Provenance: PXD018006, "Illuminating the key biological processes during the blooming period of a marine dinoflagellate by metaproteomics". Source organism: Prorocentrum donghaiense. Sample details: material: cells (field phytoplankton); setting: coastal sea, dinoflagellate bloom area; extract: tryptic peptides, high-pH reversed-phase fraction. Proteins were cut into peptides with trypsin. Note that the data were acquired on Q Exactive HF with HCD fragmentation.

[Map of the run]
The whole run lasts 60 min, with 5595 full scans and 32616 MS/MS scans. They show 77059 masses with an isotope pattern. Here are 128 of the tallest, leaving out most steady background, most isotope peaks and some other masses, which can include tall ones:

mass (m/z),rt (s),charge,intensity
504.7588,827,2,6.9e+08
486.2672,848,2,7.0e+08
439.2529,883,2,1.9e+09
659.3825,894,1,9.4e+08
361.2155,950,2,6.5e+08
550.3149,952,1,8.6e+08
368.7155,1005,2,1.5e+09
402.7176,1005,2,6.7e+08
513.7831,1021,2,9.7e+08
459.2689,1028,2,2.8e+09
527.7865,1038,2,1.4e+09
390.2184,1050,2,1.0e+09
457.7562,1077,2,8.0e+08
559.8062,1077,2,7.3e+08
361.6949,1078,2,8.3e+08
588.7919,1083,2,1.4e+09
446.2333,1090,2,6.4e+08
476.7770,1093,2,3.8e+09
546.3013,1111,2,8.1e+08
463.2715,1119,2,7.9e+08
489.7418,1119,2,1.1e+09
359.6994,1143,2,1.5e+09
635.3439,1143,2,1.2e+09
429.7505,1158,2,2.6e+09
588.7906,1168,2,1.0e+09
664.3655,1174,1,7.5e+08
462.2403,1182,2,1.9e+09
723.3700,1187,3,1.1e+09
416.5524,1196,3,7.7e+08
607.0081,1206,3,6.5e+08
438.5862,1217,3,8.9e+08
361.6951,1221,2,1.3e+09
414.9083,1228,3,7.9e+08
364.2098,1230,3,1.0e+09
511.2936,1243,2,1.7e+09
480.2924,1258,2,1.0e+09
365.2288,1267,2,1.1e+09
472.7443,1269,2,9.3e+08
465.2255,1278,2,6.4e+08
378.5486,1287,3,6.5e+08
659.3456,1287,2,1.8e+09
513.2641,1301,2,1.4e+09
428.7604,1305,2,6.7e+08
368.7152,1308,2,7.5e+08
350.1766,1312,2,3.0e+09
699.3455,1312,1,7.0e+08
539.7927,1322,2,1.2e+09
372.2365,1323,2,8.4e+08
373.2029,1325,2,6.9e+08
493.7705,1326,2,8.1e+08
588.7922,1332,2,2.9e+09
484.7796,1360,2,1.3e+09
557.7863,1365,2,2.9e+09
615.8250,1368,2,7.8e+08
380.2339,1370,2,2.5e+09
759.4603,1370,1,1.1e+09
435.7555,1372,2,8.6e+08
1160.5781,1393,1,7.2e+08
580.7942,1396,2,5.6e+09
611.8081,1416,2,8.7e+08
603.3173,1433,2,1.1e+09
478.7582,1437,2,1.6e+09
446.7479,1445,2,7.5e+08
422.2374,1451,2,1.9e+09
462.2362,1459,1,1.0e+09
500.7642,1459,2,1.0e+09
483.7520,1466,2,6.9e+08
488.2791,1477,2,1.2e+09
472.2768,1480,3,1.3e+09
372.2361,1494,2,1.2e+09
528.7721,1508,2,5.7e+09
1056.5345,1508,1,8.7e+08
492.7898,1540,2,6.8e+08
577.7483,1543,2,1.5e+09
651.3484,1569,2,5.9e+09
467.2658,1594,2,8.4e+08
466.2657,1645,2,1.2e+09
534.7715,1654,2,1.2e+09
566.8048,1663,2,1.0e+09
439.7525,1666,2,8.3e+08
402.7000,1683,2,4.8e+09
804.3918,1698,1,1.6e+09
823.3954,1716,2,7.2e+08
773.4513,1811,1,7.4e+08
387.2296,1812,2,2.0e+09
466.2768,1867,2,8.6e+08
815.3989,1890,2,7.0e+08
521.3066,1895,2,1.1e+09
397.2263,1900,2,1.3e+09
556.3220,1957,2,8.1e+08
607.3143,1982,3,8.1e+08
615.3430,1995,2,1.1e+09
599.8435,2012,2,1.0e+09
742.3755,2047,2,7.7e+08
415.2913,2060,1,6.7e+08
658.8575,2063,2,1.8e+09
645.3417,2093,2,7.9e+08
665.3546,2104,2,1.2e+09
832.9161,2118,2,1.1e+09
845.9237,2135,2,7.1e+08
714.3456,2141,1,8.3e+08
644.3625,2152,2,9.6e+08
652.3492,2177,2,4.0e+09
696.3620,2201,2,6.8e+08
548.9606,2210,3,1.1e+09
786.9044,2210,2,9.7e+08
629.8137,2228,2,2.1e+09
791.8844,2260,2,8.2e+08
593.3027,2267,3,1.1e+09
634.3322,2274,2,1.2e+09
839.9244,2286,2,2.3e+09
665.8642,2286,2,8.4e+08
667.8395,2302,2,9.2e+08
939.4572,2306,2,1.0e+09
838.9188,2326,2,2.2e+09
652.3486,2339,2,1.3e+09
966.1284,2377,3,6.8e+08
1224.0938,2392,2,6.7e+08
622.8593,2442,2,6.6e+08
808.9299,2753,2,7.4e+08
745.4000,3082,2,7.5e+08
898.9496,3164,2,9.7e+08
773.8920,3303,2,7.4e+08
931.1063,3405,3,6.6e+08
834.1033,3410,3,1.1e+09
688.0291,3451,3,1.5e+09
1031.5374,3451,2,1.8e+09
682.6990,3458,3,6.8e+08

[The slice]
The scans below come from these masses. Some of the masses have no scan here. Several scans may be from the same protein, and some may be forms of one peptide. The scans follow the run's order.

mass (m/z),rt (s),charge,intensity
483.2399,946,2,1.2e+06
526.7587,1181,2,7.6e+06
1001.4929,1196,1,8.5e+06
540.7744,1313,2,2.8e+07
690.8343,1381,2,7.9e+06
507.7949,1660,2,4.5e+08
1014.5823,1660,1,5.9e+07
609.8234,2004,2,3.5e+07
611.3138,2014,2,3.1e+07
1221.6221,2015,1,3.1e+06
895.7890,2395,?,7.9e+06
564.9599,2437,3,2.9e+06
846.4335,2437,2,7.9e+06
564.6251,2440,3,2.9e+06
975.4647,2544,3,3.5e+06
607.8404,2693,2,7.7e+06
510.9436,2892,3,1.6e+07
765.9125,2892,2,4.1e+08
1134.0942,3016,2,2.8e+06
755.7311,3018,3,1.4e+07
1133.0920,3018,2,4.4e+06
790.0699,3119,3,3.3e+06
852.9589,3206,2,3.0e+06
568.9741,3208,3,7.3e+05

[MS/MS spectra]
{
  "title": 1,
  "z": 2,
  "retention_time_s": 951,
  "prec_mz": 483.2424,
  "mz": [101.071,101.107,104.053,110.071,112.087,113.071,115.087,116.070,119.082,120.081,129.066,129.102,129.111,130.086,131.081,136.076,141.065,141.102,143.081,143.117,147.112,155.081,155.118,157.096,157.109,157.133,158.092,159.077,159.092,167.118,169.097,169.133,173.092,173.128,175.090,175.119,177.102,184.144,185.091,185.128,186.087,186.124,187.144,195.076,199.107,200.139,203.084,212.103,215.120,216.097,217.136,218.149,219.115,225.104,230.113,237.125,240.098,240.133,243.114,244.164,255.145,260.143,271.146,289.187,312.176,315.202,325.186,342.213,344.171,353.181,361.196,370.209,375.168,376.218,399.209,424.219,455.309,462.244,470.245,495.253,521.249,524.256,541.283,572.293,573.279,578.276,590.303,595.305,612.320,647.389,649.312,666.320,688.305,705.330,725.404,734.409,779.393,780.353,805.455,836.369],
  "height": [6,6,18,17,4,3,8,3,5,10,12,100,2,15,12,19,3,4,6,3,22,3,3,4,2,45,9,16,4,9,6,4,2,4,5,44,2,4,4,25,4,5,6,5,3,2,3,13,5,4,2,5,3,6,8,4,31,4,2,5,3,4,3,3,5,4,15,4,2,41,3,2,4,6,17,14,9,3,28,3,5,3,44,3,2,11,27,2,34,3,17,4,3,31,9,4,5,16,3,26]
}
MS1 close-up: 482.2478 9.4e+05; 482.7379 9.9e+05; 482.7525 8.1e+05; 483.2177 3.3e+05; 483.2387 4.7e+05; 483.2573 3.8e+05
Identified fragments: K immonium (101.107), M immonium (104.053), y1-H2O (129.102), y1-NH3 (130.086), y1 (147.112), a2 (157.133), b2-H2O (167.118), b2 (185.128), y2-H2O (200.139), y2 (218.149), y3 (289.187), y4 (376.218), y6 (578.276), y7 (649.312), y8 (780.353)
Match: ALMASDSAAK with an M+1 precursor
Certainty: 99%
From: Uncharacterized protein (PCOR1329_LOCUS66433, A0ABN9WDR3, Prorocentrum cordatum)

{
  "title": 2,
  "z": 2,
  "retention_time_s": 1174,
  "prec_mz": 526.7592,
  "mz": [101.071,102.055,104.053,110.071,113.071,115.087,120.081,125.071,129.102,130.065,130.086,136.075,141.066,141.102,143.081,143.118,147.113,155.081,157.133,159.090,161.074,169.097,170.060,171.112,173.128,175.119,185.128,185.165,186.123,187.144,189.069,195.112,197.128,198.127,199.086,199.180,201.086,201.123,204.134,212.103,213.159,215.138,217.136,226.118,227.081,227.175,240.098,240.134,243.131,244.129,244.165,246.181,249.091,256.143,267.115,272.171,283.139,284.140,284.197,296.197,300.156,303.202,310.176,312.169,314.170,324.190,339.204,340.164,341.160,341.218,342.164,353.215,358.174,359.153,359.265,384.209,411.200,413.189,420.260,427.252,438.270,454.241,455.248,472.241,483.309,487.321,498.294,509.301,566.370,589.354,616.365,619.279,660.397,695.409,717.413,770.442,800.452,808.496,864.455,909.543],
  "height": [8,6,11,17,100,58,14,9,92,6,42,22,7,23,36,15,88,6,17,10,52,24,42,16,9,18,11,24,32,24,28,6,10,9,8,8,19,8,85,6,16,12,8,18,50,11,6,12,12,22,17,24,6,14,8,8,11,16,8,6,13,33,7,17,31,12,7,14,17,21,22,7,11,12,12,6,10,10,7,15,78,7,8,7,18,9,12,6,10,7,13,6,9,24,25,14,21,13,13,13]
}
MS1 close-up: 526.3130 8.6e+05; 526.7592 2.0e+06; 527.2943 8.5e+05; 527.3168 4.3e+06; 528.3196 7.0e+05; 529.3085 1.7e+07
Identified fragments: Q immonium (101.071), E immonium (102.055), M immonium (104.053), y1-H2O (129.102), y1-NH3 (130.086), y1 (147.113), a2 (161.074), b2 (189.069), y4²⁺ (244.165), y2 (246.181), y3 (359.265), y4 (487.321), y5 (616.365), y6 (717.413), y7-CH4SO (800.452), y7 (864.455)
Match: GMM(ox)TEQIVK
Certainty: 99%
From: Succinate dehydrogenase [ubiquinone] iron-sulfur subunit, mitochondrial (PCOR1329_LOCUS48411, A0ABN9UGU4, Prorocentrum cordatum)

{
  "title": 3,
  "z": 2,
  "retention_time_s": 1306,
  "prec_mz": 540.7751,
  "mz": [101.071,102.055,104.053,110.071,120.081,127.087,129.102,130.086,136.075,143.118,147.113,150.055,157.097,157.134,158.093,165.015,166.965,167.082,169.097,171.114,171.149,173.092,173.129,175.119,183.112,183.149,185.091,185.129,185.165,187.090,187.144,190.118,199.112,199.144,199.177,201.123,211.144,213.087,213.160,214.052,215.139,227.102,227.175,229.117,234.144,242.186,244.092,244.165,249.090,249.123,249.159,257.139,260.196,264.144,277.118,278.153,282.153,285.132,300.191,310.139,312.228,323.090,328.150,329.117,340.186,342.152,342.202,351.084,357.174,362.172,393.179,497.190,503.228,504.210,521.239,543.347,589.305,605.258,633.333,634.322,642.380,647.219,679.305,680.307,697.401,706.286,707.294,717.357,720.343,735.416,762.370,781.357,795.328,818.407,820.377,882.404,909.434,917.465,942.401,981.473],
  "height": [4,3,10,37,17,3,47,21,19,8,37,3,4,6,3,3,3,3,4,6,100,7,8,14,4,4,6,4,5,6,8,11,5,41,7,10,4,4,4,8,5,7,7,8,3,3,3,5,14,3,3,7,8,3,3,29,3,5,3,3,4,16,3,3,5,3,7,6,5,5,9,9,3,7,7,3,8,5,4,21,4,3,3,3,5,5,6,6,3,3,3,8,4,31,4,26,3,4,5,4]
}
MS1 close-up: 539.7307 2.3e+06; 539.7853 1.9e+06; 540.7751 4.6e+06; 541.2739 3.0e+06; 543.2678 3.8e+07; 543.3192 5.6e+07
Identified fragments: Q immonium (101.071), M immonium (104.053), y1-H2O (129.102), y1-NH3 (130.086), y1 (147.113), a2 (171.149), b2 (199.144), y2 (278.153), b3 (300.191), int LQD (357.174), int TM(ox)L (362.172), y3 (393.179), y4-H2O (503.228), y4-NH3 (504.210), y4 (521.239), y5 (634.322), y6-CH4SO (717.357), y6 (781.357), y7-CH4SO (818.407), y7 (882.404), y8 (981.473)
Match: VVTM(ox)LQDMK
Certainty: 99%
From: Uncharacterized protein (PCOR1329_LOCUS78431, A0ABN9XSH0, Prorocentrum cordatum)

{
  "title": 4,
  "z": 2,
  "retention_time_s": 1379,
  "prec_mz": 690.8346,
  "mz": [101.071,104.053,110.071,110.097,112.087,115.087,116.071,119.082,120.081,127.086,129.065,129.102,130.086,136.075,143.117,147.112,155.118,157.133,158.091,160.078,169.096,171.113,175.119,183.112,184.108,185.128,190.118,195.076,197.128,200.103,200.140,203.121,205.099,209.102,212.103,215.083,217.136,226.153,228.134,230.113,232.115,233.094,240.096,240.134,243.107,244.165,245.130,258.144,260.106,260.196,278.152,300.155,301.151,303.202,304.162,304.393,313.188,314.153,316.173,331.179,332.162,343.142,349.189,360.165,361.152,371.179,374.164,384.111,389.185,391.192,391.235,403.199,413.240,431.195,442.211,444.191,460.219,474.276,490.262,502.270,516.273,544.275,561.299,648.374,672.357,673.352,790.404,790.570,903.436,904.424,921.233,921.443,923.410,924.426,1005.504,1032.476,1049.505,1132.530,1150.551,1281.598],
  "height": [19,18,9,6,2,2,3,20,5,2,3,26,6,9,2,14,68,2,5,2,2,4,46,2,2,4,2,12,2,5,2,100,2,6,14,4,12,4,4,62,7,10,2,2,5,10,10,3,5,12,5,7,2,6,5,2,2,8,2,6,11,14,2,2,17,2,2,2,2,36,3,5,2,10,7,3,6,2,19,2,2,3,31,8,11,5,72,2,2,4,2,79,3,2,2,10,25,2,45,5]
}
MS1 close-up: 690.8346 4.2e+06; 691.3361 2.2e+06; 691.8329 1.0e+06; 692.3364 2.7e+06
Identified fragments: Q immonium (101.071), M immonium (104.053), R-NH3 immonium (112.087), int AV-CO (143.117), y1-NH3 (158.091), int AV (171.113), y1 (175.119), int QA (200.103), a2 (203.121), int MT-CO (205.099), int TQ-H2O (212.103), int MT-H2O (215.083), int TQ (230.113), int MT (233.094), int AVS-H2O (240.134), int AVS (258.144), int QM (260.106), int TQA (301.151), y2 (304.162), b3-H2O (314.153), b3 (332.162), int MTQ-H2O (343.142), int MTQ (361.152), y3-NH3 (374.164), y3 (391.192), b4-H2O (442.211), b4 (460.219), y4 (490.262), y5-NH3 (544.275), y5 (561.299), y7 (790.404), y8-H2O (903.436), y8-NH3 (904.424), y8 (921.443), y9-NH3 (1032.476), y9 (1049.505), y10-H2O (1132.530), y10 (1150.551), y11 (1281.598)
Match: VMTQMTQAVSER
Certainty: 99%
From: Centrosomal protein of 162 kDa (PCOR1329_LOCUS10116, A0ABN9QDH4, Prorocentrum cordatum)

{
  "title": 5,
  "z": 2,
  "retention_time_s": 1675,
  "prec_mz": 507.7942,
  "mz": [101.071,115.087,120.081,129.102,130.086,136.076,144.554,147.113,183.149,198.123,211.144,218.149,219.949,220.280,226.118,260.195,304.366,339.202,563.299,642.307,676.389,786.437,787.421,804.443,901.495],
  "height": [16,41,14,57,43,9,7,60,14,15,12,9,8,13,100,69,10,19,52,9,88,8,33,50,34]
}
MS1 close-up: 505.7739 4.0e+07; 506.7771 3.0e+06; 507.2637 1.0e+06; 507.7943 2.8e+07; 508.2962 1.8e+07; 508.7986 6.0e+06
Identified fragments: Q immonium (101.071), y1-H2O (129.102), y1-NH3 (130.086), y1 (147.113), a2 (183.149), int PQ-CO (198.123), b2 (211.144), int PQ (226.118), y2 (260.195), b3 (339.202), y5 (563.299), int PQLSSE (642.307), y6 (676.389), y7-H2O (786.437), y7-NH3 (787.421), y7 (804.443), y8 (901.495)
Match: IPQLSSELK
Certainty: 99%
From: Uncharacterized protein (PCOR1329_LOCUS66433, A0ABN9WDR3, Prorocentrum cordatum)

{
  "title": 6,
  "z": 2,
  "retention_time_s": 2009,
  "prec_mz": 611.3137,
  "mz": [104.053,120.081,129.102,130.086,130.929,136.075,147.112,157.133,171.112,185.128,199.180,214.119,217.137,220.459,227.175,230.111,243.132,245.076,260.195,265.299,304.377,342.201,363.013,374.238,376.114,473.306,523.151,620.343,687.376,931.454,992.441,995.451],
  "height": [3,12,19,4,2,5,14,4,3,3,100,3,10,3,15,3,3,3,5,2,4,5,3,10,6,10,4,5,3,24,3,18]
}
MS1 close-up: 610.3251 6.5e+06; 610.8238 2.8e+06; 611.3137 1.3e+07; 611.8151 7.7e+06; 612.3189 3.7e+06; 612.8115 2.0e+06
Identified fragments: M immonium (104.053), y1-H2O (129.102), y1-NH3 (130.086), y1 (147.112), a2 (199.180), int VN (214.119), b2 (227.175), int DE (245.076), y2 (260.195), b3 (342.201), y3 (374.238), int DEM (376.114), y4 (473.306), int DEMM(ox) (523.151), y5 (620.343), y8-CH4SO (931.454), y8 (995.451)
Match: LIDEMM(ox)VNLK
Certainty: 90%
Competing matches: LIDEM(ox)MVNLK [5%]
The fragments leave the site open.
From: Uncharacterized protein (PCOR1329_LOCUS78431, A0ABN9XSH0, Prorocentrum cordatum)

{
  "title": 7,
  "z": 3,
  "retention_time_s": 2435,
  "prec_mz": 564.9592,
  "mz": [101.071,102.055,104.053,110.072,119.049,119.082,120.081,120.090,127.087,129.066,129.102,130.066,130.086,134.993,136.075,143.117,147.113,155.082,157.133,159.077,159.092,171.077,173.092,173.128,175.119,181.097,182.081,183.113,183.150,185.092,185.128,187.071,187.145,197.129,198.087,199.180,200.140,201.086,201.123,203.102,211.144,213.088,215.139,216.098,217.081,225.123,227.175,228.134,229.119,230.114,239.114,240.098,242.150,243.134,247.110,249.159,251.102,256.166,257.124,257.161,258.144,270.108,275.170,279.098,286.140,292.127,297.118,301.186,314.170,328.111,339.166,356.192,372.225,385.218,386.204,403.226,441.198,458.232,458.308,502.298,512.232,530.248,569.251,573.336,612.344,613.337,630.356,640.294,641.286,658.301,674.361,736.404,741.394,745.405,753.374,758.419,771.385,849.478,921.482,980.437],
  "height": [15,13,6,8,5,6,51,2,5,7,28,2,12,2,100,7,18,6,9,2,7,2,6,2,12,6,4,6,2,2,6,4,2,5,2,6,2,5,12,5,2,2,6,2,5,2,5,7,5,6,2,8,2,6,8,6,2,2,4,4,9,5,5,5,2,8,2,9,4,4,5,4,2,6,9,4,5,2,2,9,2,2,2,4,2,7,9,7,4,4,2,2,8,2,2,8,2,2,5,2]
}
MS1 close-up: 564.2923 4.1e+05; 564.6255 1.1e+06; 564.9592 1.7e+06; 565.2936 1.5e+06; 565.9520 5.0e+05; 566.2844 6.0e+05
Identified fragments: a1 (101.071), E immonium (102.055), y1-H2O (129.102), y1-NH3 (130.086), Y immonium (136.075), y1 (147.113), b2-H2O (198.087), b2 (216.098), y2-H2O (257.161), y2-NH3 (258.144), y2 (275.170), int IEA (314.170), b3-NH3 (328.111), int QQV (356.192), y3-H2O (385.218), y3-NH3 (386.204), y3 (403.226), b4-NH3 (441.198), b4 (458.232), y4 (502.298), b5-H2O (569.251), y5-NH3 (613.337), y5 (630.356), b6-H2O (640.294), b6-NH3 (641.286), b6 (658.301), y11²⁺ (674.361), y6-NH3 (741.394), b7-H2O (753.374), y6 (758.419), b7 (771.385), y7 (921.482)
Match: QSEIEALYQQVQQK with an M+1 precursor
Certainty: 99%
From: Uncharacterized protein (PCOR1329_LOCUS73269, A0ABN9X465, Prorocentrum cordatum)

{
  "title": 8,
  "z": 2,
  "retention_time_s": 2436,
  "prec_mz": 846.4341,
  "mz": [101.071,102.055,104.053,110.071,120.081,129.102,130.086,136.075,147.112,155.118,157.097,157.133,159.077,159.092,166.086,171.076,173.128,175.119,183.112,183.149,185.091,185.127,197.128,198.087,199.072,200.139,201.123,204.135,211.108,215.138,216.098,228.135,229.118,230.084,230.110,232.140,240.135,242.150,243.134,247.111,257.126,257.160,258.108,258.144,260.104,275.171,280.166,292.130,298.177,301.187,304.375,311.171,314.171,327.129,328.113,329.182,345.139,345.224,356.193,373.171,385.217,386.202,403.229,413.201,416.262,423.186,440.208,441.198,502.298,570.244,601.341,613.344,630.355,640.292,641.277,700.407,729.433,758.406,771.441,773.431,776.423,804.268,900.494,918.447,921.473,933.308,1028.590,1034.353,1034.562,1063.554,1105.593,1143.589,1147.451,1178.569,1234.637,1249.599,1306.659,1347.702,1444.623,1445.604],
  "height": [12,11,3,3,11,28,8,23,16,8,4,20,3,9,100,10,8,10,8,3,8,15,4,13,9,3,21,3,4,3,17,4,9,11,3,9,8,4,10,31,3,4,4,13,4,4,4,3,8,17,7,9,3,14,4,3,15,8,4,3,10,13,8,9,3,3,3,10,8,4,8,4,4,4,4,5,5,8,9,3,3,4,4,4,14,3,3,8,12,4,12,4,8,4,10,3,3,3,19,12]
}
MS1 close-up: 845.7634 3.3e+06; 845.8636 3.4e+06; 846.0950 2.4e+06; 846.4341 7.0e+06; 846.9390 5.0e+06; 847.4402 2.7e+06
Identified fragments: a1 (101.071), E immonium (102.055), y1-H2O (129.102), y1-NH3 (130.086), Y immonium (136.075), y1 (147.112), b2-H2O (198.087), b2-NH3 (199.072), b2 (216.098), y2-H2O (257.160), y2-NH3 (258.144), y2 (275.171), int IEA (314.171), b3-H2O (327.129), b3-NH3 (328.113), b3 (345.139), int QQV (356.193), y3-H2O (385.217), y3-NH3 (386.202), y3 (403.229), b4-H2O (440.208), b4-NH3 (441.198), y4 (502.298), b5-NH3 (570.244), y5 (630.355), b6-H2O (640.292), b6-NH3 (641.277), y6 (758.406), y7 (921.473), y8 (1034.562), y9 (1105.593), y10 (1234.637)
Match: QSEIEALYQQVQQK
Certainty: 99%
From: Uncharacterized protein (PCOR1329_LOCUS73269, A0ABN9X465, Prorocentrum cordatum)

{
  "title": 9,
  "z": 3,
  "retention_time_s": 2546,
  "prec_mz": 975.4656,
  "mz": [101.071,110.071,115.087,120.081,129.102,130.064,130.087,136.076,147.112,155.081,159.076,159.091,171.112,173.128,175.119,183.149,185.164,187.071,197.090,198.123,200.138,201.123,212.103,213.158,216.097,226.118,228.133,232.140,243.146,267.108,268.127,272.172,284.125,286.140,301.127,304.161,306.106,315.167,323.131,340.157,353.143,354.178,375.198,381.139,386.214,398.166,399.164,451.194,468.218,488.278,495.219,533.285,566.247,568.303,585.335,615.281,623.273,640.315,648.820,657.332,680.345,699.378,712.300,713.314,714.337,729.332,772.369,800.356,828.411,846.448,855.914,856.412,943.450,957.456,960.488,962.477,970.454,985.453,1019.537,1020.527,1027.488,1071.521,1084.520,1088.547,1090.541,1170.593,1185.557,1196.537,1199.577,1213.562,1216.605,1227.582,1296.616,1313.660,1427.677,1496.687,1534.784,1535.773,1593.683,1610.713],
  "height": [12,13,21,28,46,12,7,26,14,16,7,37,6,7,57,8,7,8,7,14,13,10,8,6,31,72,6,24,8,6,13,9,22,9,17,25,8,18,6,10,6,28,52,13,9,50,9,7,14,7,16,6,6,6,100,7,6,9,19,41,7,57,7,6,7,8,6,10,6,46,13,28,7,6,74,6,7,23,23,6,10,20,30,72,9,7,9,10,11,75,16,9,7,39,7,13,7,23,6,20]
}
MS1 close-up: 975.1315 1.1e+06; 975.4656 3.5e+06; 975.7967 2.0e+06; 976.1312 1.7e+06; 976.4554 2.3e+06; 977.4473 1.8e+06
Identified fragments: Q immonium (101.071), H immonium (110.071), F immonium (120.081), int PG (155.081), int GE-CO (159.076), W immonium (159.091), int GL (171.112), int LS-CO (173.128), y1 (175.119), int GE (187.071), int PQ-CO (198.123), int LS (201.123), int NP (212.103), int PQ (226.118), int GGL (228.133), int HE (267.108), int EPG (284.125), b3 (301.127), y2 (304.161), int GGLS (315.167), int PQQ (354.178), y3 (375.198), int PQQN (468.218), y4 (488.278), int HEVE (495.219), y5-NH3 (568.303), y5 (585.335), y11-NH3²⁺ (648.820), y11²⁺ (657.332), y6 (699.378), int PQQNFN (729.332), a8 (828.411), y7 (846.448), b8 (856.412), a9 (957.456), y8 (960.488), y17²⁺ (970.454), b9 (985.453), y9-NH3 (1071.521), b10 (1084.520), y9 (1088.547), y10-NH3 (1199.577), b11 (1213.562), y10 (1216.605), y11 (1313.660), b14 (1496.687), b15-H2O (1593.683)
Match: WGGLSFAHEVEPGEDPQQNFNPIAER
Certainty: 90%
From: CBM20 domain-containing protein (PCOR1329_LOCUS53555, A0ABN9V0V2, Prorocentrum cordatum)

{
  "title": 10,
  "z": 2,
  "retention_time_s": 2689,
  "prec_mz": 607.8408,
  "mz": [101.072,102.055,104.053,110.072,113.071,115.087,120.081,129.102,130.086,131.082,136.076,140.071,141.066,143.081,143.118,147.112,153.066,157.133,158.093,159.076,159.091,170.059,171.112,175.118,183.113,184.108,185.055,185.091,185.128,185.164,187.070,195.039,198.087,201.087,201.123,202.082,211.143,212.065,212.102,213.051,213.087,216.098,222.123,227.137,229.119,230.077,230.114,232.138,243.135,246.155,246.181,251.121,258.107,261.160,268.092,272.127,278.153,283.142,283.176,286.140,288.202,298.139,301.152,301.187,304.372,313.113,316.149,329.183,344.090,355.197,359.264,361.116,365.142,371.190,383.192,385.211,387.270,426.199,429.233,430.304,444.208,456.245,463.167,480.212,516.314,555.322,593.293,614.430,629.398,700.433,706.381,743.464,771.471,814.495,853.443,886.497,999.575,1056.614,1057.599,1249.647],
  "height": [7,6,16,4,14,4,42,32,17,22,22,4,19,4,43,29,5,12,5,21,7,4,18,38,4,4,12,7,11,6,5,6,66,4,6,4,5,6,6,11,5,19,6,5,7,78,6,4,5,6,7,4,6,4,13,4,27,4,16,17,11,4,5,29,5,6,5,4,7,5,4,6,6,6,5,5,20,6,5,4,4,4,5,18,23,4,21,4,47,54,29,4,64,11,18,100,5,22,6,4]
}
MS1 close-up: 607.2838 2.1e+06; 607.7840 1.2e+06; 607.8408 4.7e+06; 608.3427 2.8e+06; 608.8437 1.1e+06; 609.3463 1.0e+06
Identified fragments: E immonium (102.055), a2 (131.082), b2-H2O (141.066), y1-NH3 (158.093), b2 (159.076), y1 (175.118), b3-H2O (198.087), b3 (216.098), int DAA (258.107), int GLD (286.140), y2 (288.202), a4 (301.187), b4 (329.183), int LDAA (371.190), y3 (387.270), b5-H2O (426.199), b5 (444.208), y4 (516.314), y5 (629.398), y6 (700.433), y7 (771.471), y8 (886.497), y9 (999.575)
Match: GTGLDAALEVLR
Certainty: 99%
From: CBM20 domain-containing protein (PCOR1329_LOCUS53555, A0ABN9V0V2, Prorocentrum cordatum)
Likely co-fragmented peptide: DNMFLLSDMK/2 at m/z 607.28, with y1 (147.112), b2 (230.077), y2 (278.153), b3 (361.116), y4 (480.212), y5 (593.293), y6 (706.381), y7 (853.443)

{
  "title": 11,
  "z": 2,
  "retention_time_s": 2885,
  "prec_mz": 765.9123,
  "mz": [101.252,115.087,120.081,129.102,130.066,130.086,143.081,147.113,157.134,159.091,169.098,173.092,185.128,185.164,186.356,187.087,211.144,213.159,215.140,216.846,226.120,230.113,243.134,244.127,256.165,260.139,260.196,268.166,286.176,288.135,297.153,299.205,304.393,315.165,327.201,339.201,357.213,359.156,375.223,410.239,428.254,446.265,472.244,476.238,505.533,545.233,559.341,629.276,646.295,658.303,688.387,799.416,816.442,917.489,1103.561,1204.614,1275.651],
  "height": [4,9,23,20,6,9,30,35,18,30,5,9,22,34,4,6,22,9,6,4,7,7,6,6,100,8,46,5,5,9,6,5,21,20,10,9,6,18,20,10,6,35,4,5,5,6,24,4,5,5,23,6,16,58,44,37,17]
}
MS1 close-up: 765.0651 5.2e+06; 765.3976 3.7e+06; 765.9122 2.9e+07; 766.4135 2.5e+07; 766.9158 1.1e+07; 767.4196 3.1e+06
Identified fragments: a2 (115.087), y1-H2O (129.102), y1-NH3 (130.086), b2 (143.081), y1 (147.113), int AI-CO (157.134), W immonium (159.091), int AT (173.092), int AI (185.128), int EI-CO (215.140), int TQ (230.113), int EI (243.134), b3 (256.165), int TW-CO (260.139), y2 (260.196), int IAT-H2O (268.166), int IAT (286.176), int TW (288.135), a4 (299.205), b4 (327.201), y3-H2O (357.213), int TQE (359.156), y3 (375.223), b5-H2O (410.239), b5 (428.254), y4 (446.265), int WTQE (545.233), y5 (559.341), y6 (688.387), y7-NH3 (799.416), y7 (816.442), y8 (917.489), y9 (1103.561), y10 (1204.614), y11 (1275.651)
Match: AAIATWTQEIADLK
Certainty: 99%
From: Uncharacterized protein (PCOR1329_LOCUS78431, A0ABN9XSH0, Prorocentrum cordatum)

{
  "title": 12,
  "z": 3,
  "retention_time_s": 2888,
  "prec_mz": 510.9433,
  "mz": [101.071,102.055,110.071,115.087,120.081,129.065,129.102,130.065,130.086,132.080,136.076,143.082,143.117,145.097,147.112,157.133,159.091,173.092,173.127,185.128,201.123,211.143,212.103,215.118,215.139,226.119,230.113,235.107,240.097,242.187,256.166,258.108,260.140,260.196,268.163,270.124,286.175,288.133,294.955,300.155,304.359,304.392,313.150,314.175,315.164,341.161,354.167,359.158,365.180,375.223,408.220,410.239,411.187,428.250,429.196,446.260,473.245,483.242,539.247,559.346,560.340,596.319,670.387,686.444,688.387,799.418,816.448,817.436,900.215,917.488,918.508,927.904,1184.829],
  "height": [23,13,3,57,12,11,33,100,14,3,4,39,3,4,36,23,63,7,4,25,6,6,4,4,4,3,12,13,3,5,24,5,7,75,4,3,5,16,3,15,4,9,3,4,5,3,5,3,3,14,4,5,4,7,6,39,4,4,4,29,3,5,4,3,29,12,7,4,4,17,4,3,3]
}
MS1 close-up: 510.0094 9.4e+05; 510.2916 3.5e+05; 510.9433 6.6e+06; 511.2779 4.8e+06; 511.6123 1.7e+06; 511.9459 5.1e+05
Same neutral mass as scan 11, at another charge and at about the same time. The peaks in common include that scan's y1, y2, y3, y4, y5, y6, y7 and y8.
Identified fragments: Q immonium (101.071), E immonium (102.055), a2 (115.087), y1-H2O (129.102), y1-NH3 (130.086), b2 (143.082), int AT-CO (145.097), y1 (147.112), int AI-CO (157.133), W immonium (159.091), int AT (173.092), int AI (185.128), int TQ-H2O (212.103), y4-NH3²⁺ (215.118), int TQ (230.113), int QE-H2O (240.097), y2-H2O (242.187), b3 (256.166), int QE (258.108), int TW-CO (260.140), y2 (260.196), int IAT-H2O (268.163), int TW-H2O (270.124), int IAT (286.175), int TW (288.133), int IAD (300.155), int TQE (359.158), y3 (375.223), b5-H2O (410.239), b5 (428.250), int EIAD (429.196), y4 (446.260), y5 (559.346), b6-H2O (596.319), y6 (688.387), y7-NH3 (799.418), y7 (816.448), y8 (917.488)
Match: AAIATWTQEIADLK
Certainty: 99%
From: Uncharacterized protein (PCOR1329_LOCUS78431, A0ABN9XSH0, Prorocentrum cordatum)

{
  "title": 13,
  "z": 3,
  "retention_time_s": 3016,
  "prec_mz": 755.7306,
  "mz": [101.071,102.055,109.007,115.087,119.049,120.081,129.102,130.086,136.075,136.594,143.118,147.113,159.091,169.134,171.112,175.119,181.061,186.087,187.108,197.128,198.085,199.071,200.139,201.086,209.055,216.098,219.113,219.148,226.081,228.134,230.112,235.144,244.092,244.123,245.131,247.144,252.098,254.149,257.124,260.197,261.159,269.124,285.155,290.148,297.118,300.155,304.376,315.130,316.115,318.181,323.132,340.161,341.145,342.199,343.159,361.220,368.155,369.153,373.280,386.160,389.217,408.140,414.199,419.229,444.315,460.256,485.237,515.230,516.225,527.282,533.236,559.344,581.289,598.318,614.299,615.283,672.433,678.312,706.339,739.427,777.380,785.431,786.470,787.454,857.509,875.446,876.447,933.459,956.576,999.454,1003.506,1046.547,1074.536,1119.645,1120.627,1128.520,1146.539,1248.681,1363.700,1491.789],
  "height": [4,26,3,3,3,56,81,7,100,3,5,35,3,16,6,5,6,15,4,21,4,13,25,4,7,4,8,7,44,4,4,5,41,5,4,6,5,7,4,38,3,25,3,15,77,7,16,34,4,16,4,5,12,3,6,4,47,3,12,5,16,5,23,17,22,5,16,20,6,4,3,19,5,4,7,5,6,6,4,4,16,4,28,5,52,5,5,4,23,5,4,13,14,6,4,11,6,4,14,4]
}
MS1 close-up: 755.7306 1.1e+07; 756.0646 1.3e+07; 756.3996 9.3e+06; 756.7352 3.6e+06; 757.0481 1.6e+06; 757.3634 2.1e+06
Identified fragments: a1 (102.055), F immonium (120.081), y1-H2O (129.102), y1-NH3 (130.086), Y immonium (136.075), int VA-CO (143.118), y1 (147.113), int VA (171.112), int NA (186.087), int AK (200.139), a2 (216.098), int AF (219.113), int FV-CO (219.148), b2-H2O (226.081), int NI (228.134), b2 (244.092), int FV (247.144), int NAA (257.124), y2 (260.197), int VAN (285.155), int AAF (290.148), b3-H2O (297.118), int IDA (300.155), b3 (315.130), int AFV (318.181), int NID (343.159), b4-H2O (368.155), y3 (373.280), int AAFV (389.217), int DEY (408.140), int ANID (414.199), y4 (444.315), b5-H2O (515.230), b5 (533.236), y5 (559.344), b6-H2O (614.299), b6-NH3 (615.283), y6 (672.433), y7 (786.470), y8 (857.509), y9 (956.576), y10 (1119.645), b11-H2O (1128.520), b11 (1146.539), y11 (1248.681), y12 (1363.700), y13 (1491.789)
Match: ENAAFVAAKDEYVANIDAILK
Certainty: 99%
From: Uncharacterized protein (PCOR1329_LOCUS66433, A0ABN9WDR3, Prorocentrum cordatum)

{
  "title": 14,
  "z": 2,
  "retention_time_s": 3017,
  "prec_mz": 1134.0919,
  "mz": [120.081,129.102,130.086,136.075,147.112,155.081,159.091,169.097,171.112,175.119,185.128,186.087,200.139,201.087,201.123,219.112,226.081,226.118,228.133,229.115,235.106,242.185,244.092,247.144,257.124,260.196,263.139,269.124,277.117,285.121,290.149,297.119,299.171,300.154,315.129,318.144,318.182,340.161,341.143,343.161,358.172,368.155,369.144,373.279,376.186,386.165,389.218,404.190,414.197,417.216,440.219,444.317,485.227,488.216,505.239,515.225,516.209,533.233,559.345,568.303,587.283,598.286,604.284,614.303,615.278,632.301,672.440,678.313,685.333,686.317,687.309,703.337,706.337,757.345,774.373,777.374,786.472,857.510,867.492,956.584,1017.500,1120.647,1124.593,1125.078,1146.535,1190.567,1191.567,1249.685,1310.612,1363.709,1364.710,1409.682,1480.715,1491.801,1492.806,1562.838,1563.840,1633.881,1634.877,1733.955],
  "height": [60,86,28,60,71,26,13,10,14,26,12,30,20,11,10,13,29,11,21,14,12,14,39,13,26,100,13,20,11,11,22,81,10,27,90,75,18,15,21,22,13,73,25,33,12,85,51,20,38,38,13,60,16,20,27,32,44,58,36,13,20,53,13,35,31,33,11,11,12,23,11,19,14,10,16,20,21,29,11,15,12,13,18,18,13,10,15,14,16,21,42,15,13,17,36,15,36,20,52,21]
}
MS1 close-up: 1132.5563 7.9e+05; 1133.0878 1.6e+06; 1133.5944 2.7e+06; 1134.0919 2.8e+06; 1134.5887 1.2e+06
Identified fragments: F immonium (120.081), y1-H2O (129.102), y1-NH3 (130.086), Y immonium (136.075), y1 (147.112), int VA (171.112), int AI (185.128), int NA (186.087), int AK (200.139), int ID-CO (201.123), int AF (219.112), b2-H2O (226.081), int NI (228.133), int ID (229.115), y2-H2O (242.185), b2 (244.092), int FV (247.144), int NAA (257.124), y2 (260.196), int YV (263.139), int AAF (290.149), b3-H2O (297.119), int ANI (299.171), int IDA (300.154), b3 (315.129), int AFV (318.182), int NID (343.161), a4 (358.172), b4-H2O (368.155), b4-NH3 (369.144), y3 (373.279), b4 (386.165), int AAFV (389.218), int NAAF (404.190), int ANID (414.197), y4 (444.317), a5 (505.239), b5-H2O (515.225), b5-NH3 (516.209), b5 (533.233), y5 (559.345), b6-NH3 (615.278), b6 (632.301), b7-H2O (685.333), b7-NH3 (686.317), b7 (703.337), b8-NH3 (757.345), b8 (774.373), y7 (786.472), y8 (857.510), y9 (956.584), b10 (1017.500), parent-NH3²⁺ (1124.593), b11 (1146.535), y12 (1363.709), y12 13C (1364.710), y13 (1491.801), y13 13C (1492.806), y14 (1562.838), y14 13C (1563.840), y15 (1633.881), y15 13C (1634.877)
Match: ENAAFVAAKDEYVANIDAILK with an M+2 precursor
Certainty: 99%
From: Uncharacterized protein (PCOR1329_LOCUS66433, A0ABN9WDR3, Prorocentrum cordatum)

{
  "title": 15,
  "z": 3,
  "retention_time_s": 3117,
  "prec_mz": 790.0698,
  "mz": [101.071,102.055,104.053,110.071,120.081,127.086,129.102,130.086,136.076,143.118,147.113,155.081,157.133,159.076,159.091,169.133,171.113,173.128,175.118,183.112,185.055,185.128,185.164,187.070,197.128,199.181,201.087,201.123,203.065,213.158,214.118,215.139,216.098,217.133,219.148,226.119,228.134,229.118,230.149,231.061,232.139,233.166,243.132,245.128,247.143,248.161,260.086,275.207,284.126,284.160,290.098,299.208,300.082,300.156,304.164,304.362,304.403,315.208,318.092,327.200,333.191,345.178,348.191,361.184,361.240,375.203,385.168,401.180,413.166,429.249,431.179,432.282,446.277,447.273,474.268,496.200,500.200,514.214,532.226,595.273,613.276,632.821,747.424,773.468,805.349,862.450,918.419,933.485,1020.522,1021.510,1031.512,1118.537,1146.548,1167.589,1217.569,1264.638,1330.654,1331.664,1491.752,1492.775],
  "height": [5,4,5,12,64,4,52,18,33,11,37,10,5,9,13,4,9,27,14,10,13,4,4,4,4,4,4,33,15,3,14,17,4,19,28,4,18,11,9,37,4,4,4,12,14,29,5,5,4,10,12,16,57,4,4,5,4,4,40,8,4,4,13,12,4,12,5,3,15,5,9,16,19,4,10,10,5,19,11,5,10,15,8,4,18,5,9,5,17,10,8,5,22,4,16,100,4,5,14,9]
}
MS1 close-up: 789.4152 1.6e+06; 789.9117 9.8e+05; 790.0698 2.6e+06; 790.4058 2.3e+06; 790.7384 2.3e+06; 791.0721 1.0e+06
Identified fragments: E immonium (102.055), F immonium (120.081), y1-H2O (129.102), y1-NH3 (130.086), y1 (147.113), a2 (203.065), int VGG (214.118), int GGL (228.134), b2 (231.061), y2 (275.207), a3 (290.098), b3-H2O (300.082), int FVG (304.164), b3 (318.092), int VGGL (327.200), int TVF (348.191), int FVGG (361.184), b4-H2O (413.166), b4 (431.179), b5-H2O (514.214), b5 (532.226), b6-H2O (613.276), y11²⁺ (632.821), y6 (747.424), y7 (862.450), y8 (933.485), y9 (1020.522), y10 (1167.589), y11 (1264.638), b13-H2O (1330.654), b13-H2O 13C (1331.664), y14 (1491.752)
Match: DDSLTVFVGGLPFSADEETLKK
Certainty: 99%
From: RRM domain-containing protein (PCOR1329_LOCUS52037, A0ABN9UZE3, Prorocentrum cordatum)

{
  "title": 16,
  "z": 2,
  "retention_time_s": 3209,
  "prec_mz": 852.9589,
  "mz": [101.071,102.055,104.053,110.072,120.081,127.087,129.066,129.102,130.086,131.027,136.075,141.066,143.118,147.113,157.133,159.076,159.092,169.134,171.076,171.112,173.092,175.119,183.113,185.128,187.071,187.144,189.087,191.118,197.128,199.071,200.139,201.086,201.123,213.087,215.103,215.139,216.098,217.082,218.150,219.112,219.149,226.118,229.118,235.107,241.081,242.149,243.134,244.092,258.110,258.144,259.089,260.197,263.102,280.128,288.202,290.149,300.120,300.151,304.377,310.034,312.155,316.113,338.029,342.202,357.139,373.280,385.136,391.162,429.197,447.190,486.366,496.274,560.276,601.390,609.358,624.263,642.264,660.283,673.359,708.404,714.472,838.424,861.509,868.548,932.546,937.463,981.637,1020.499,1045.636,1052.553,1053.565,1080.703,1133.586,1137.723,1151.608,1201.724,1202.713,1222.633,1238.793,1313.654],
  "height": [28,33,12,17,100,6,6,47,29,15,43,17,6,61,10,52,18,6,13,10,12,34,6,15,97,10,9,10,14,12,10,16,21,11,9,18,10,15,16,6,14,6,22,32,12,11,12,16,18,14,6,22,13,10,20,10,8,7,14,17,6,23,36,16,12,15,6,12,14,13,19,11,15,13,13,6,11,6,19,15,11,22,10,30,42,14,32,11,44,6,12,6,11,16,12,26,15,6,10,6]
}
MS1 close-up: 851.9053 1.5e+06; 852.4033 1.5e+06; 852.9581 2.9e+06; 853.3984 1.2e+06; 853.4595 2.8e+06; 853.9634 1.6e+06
Identified fragments: E immonium (102.055), M immonium (104.053), y1-H2O (129.102), y1-NH3 (130.086), y1 (147.113), a2 (159.076), b2 (187.071), int TGV (258.144), y2 (260.197), b3 (316.113), int IDL (342.202), y3 (373.280), b4-H2O (385.136), int AM(ox)ID (447.190), y4 (486.366), y5 (601.390), b7 (660.283), y6 (714.472), y7 (861.509), y8-CH4SO (868.548), y8 (932.546), y9-CH4SO (981.637), y9 (1045.636), y10-CH4SO (1080.703), y11-CH4SO (1137.723), y11 (1201.724)
Match: GQ(deam)ESTGVIAM(ox)IDLLIK
Certainty: 98%
From: Uncharacterized protein (PCOR1329_LOCUS66433, A0ABN9WDR3, Prorocentrum cordatum)

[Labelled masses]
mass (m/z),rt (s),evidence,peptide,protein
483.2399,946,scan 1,ALMASDSAAK with an M+1 precursor,Uncharacterized protein (A0ABN9WDR3)
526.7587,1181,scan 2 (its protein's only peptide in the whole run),GMM(ox)TEQIVK,"Succinate dehydrogenase [ubiquinone] iron-sulfur subunit, mitochondrial (A0ABN9UGU4) (rests on one peptide)"
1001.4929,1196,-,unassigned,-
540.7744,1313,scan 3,VVTM(ox)LQDMK,Uncharacterized protein (A0ABN9XSH0)
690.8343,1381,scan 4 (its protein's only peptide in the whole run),VMTQMTQAVSER,Centrosomal protein of 162 kDa (A0ABN9QDH4) (rests on one peptide)
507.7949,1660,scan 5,IPQLSSELK,Uncharacterized protein (A0ABN9WDR3)
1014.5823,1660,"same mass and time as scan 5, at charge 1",IPQLSSELK,Uncharacterized protein (A0ABN9WDR3)
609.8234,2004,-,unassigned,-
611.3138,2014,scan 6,LIDEMM(ox)VNLK (site uncertain),Uncharacterized protein (A0ABN9XSH0)
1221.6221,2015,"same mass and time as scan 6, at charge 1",LIDEMM(ox)VNLK (site uncertain),Uncharacterized protein (A0ABN9XSH0)
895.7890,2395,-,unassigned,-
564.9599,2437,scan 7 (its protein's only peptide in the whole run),QSEIEALYQQVQQK with an M+1 precursor,Uncharacterized protein (A0ABN9X465) (rests on one peptide)
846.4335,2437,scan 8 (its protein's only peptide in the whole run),QSEIEALYQQVQQK,Uncharacterized protein (A0ABN9X465) (rests on one peptide)
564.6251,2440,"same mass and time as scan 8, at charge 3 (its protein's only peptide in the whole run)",QSEIEALYQQVQQK,Uncharacterized protein (A0ABN9X465) (rests on one peptide)
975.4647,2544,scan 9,WGGLSFAHEVEPGEDPQQNFNPIAER,CBM20 domain-containing protein (A0ABN9V0V2)
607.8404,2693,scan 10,GTGLDAALEVLR,CBM20 domain-containing protein (A0ABN9V0V2)
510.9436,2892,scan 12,AAIATWTQEIADLK,Uncharacterized protein (A0ABN9XSH0)
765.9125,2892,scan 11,AAIATWTQEIADLK,Uncharacterized protein (A0ABN9XSH0)
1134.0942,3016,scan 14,ENAAFVAAKDEYVANIDAILK with an M+2 precursor,Uncharacterized protein (A0ABN9WDR3)
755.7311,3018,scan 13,ENAAFVAAKDEYVANIDAILK,Uncharacterized protein (A0ABN9WDR3)
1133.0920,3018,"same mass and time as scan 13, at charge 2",ENAAFVAAKDEYVANIDAILK,Uncharacterized protein (A0ABN9WDR3)
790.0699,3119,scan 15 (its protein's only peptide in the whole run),DDSLTVFVGGLPFSADEETLKK,RRM domain-containing protein (A0ABN9UZE3) (rests on one peptide)
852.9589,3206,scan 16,GQ(deam)ESTGVIAM(ox)IDLLIK,Uncharacterized protein (A0ABN9WDR3)
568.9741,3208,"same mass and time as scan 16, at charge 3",GQ(deam)ESTGVIAM(ox)IDLLIK,Uncharacterized protein (A0ABN9WDR3)

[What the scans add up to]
- Scans 1, 5, 13, 14 and 16: 4 peptides of Uncharacterized protein (PCOR1329_LOCUS66433, A0ABN9WDR3, Prorocentrum cordatum). These scans cover residues 78-86, 123-143, 487-496 and 601-616 of its 744 residues.
- Scans 3, 6, 11 and 12: 3 peptides of Uncharacterized protein (PCOR1329_LOCUS78431, A0ABN9XSH0, Prorocentrum cordatum). These scans cover residues 36-44, 198-207 and 250-263 of its 358 residues.
- Scans 9 and 10: 2 peptides of CBM20 domain-containing protein (PCOR1329_LOCUS53555, A0ABN9V0V2, Prorocentrum cordatum). These scans cover residues 199-210 and 634-659 of its 842 residues.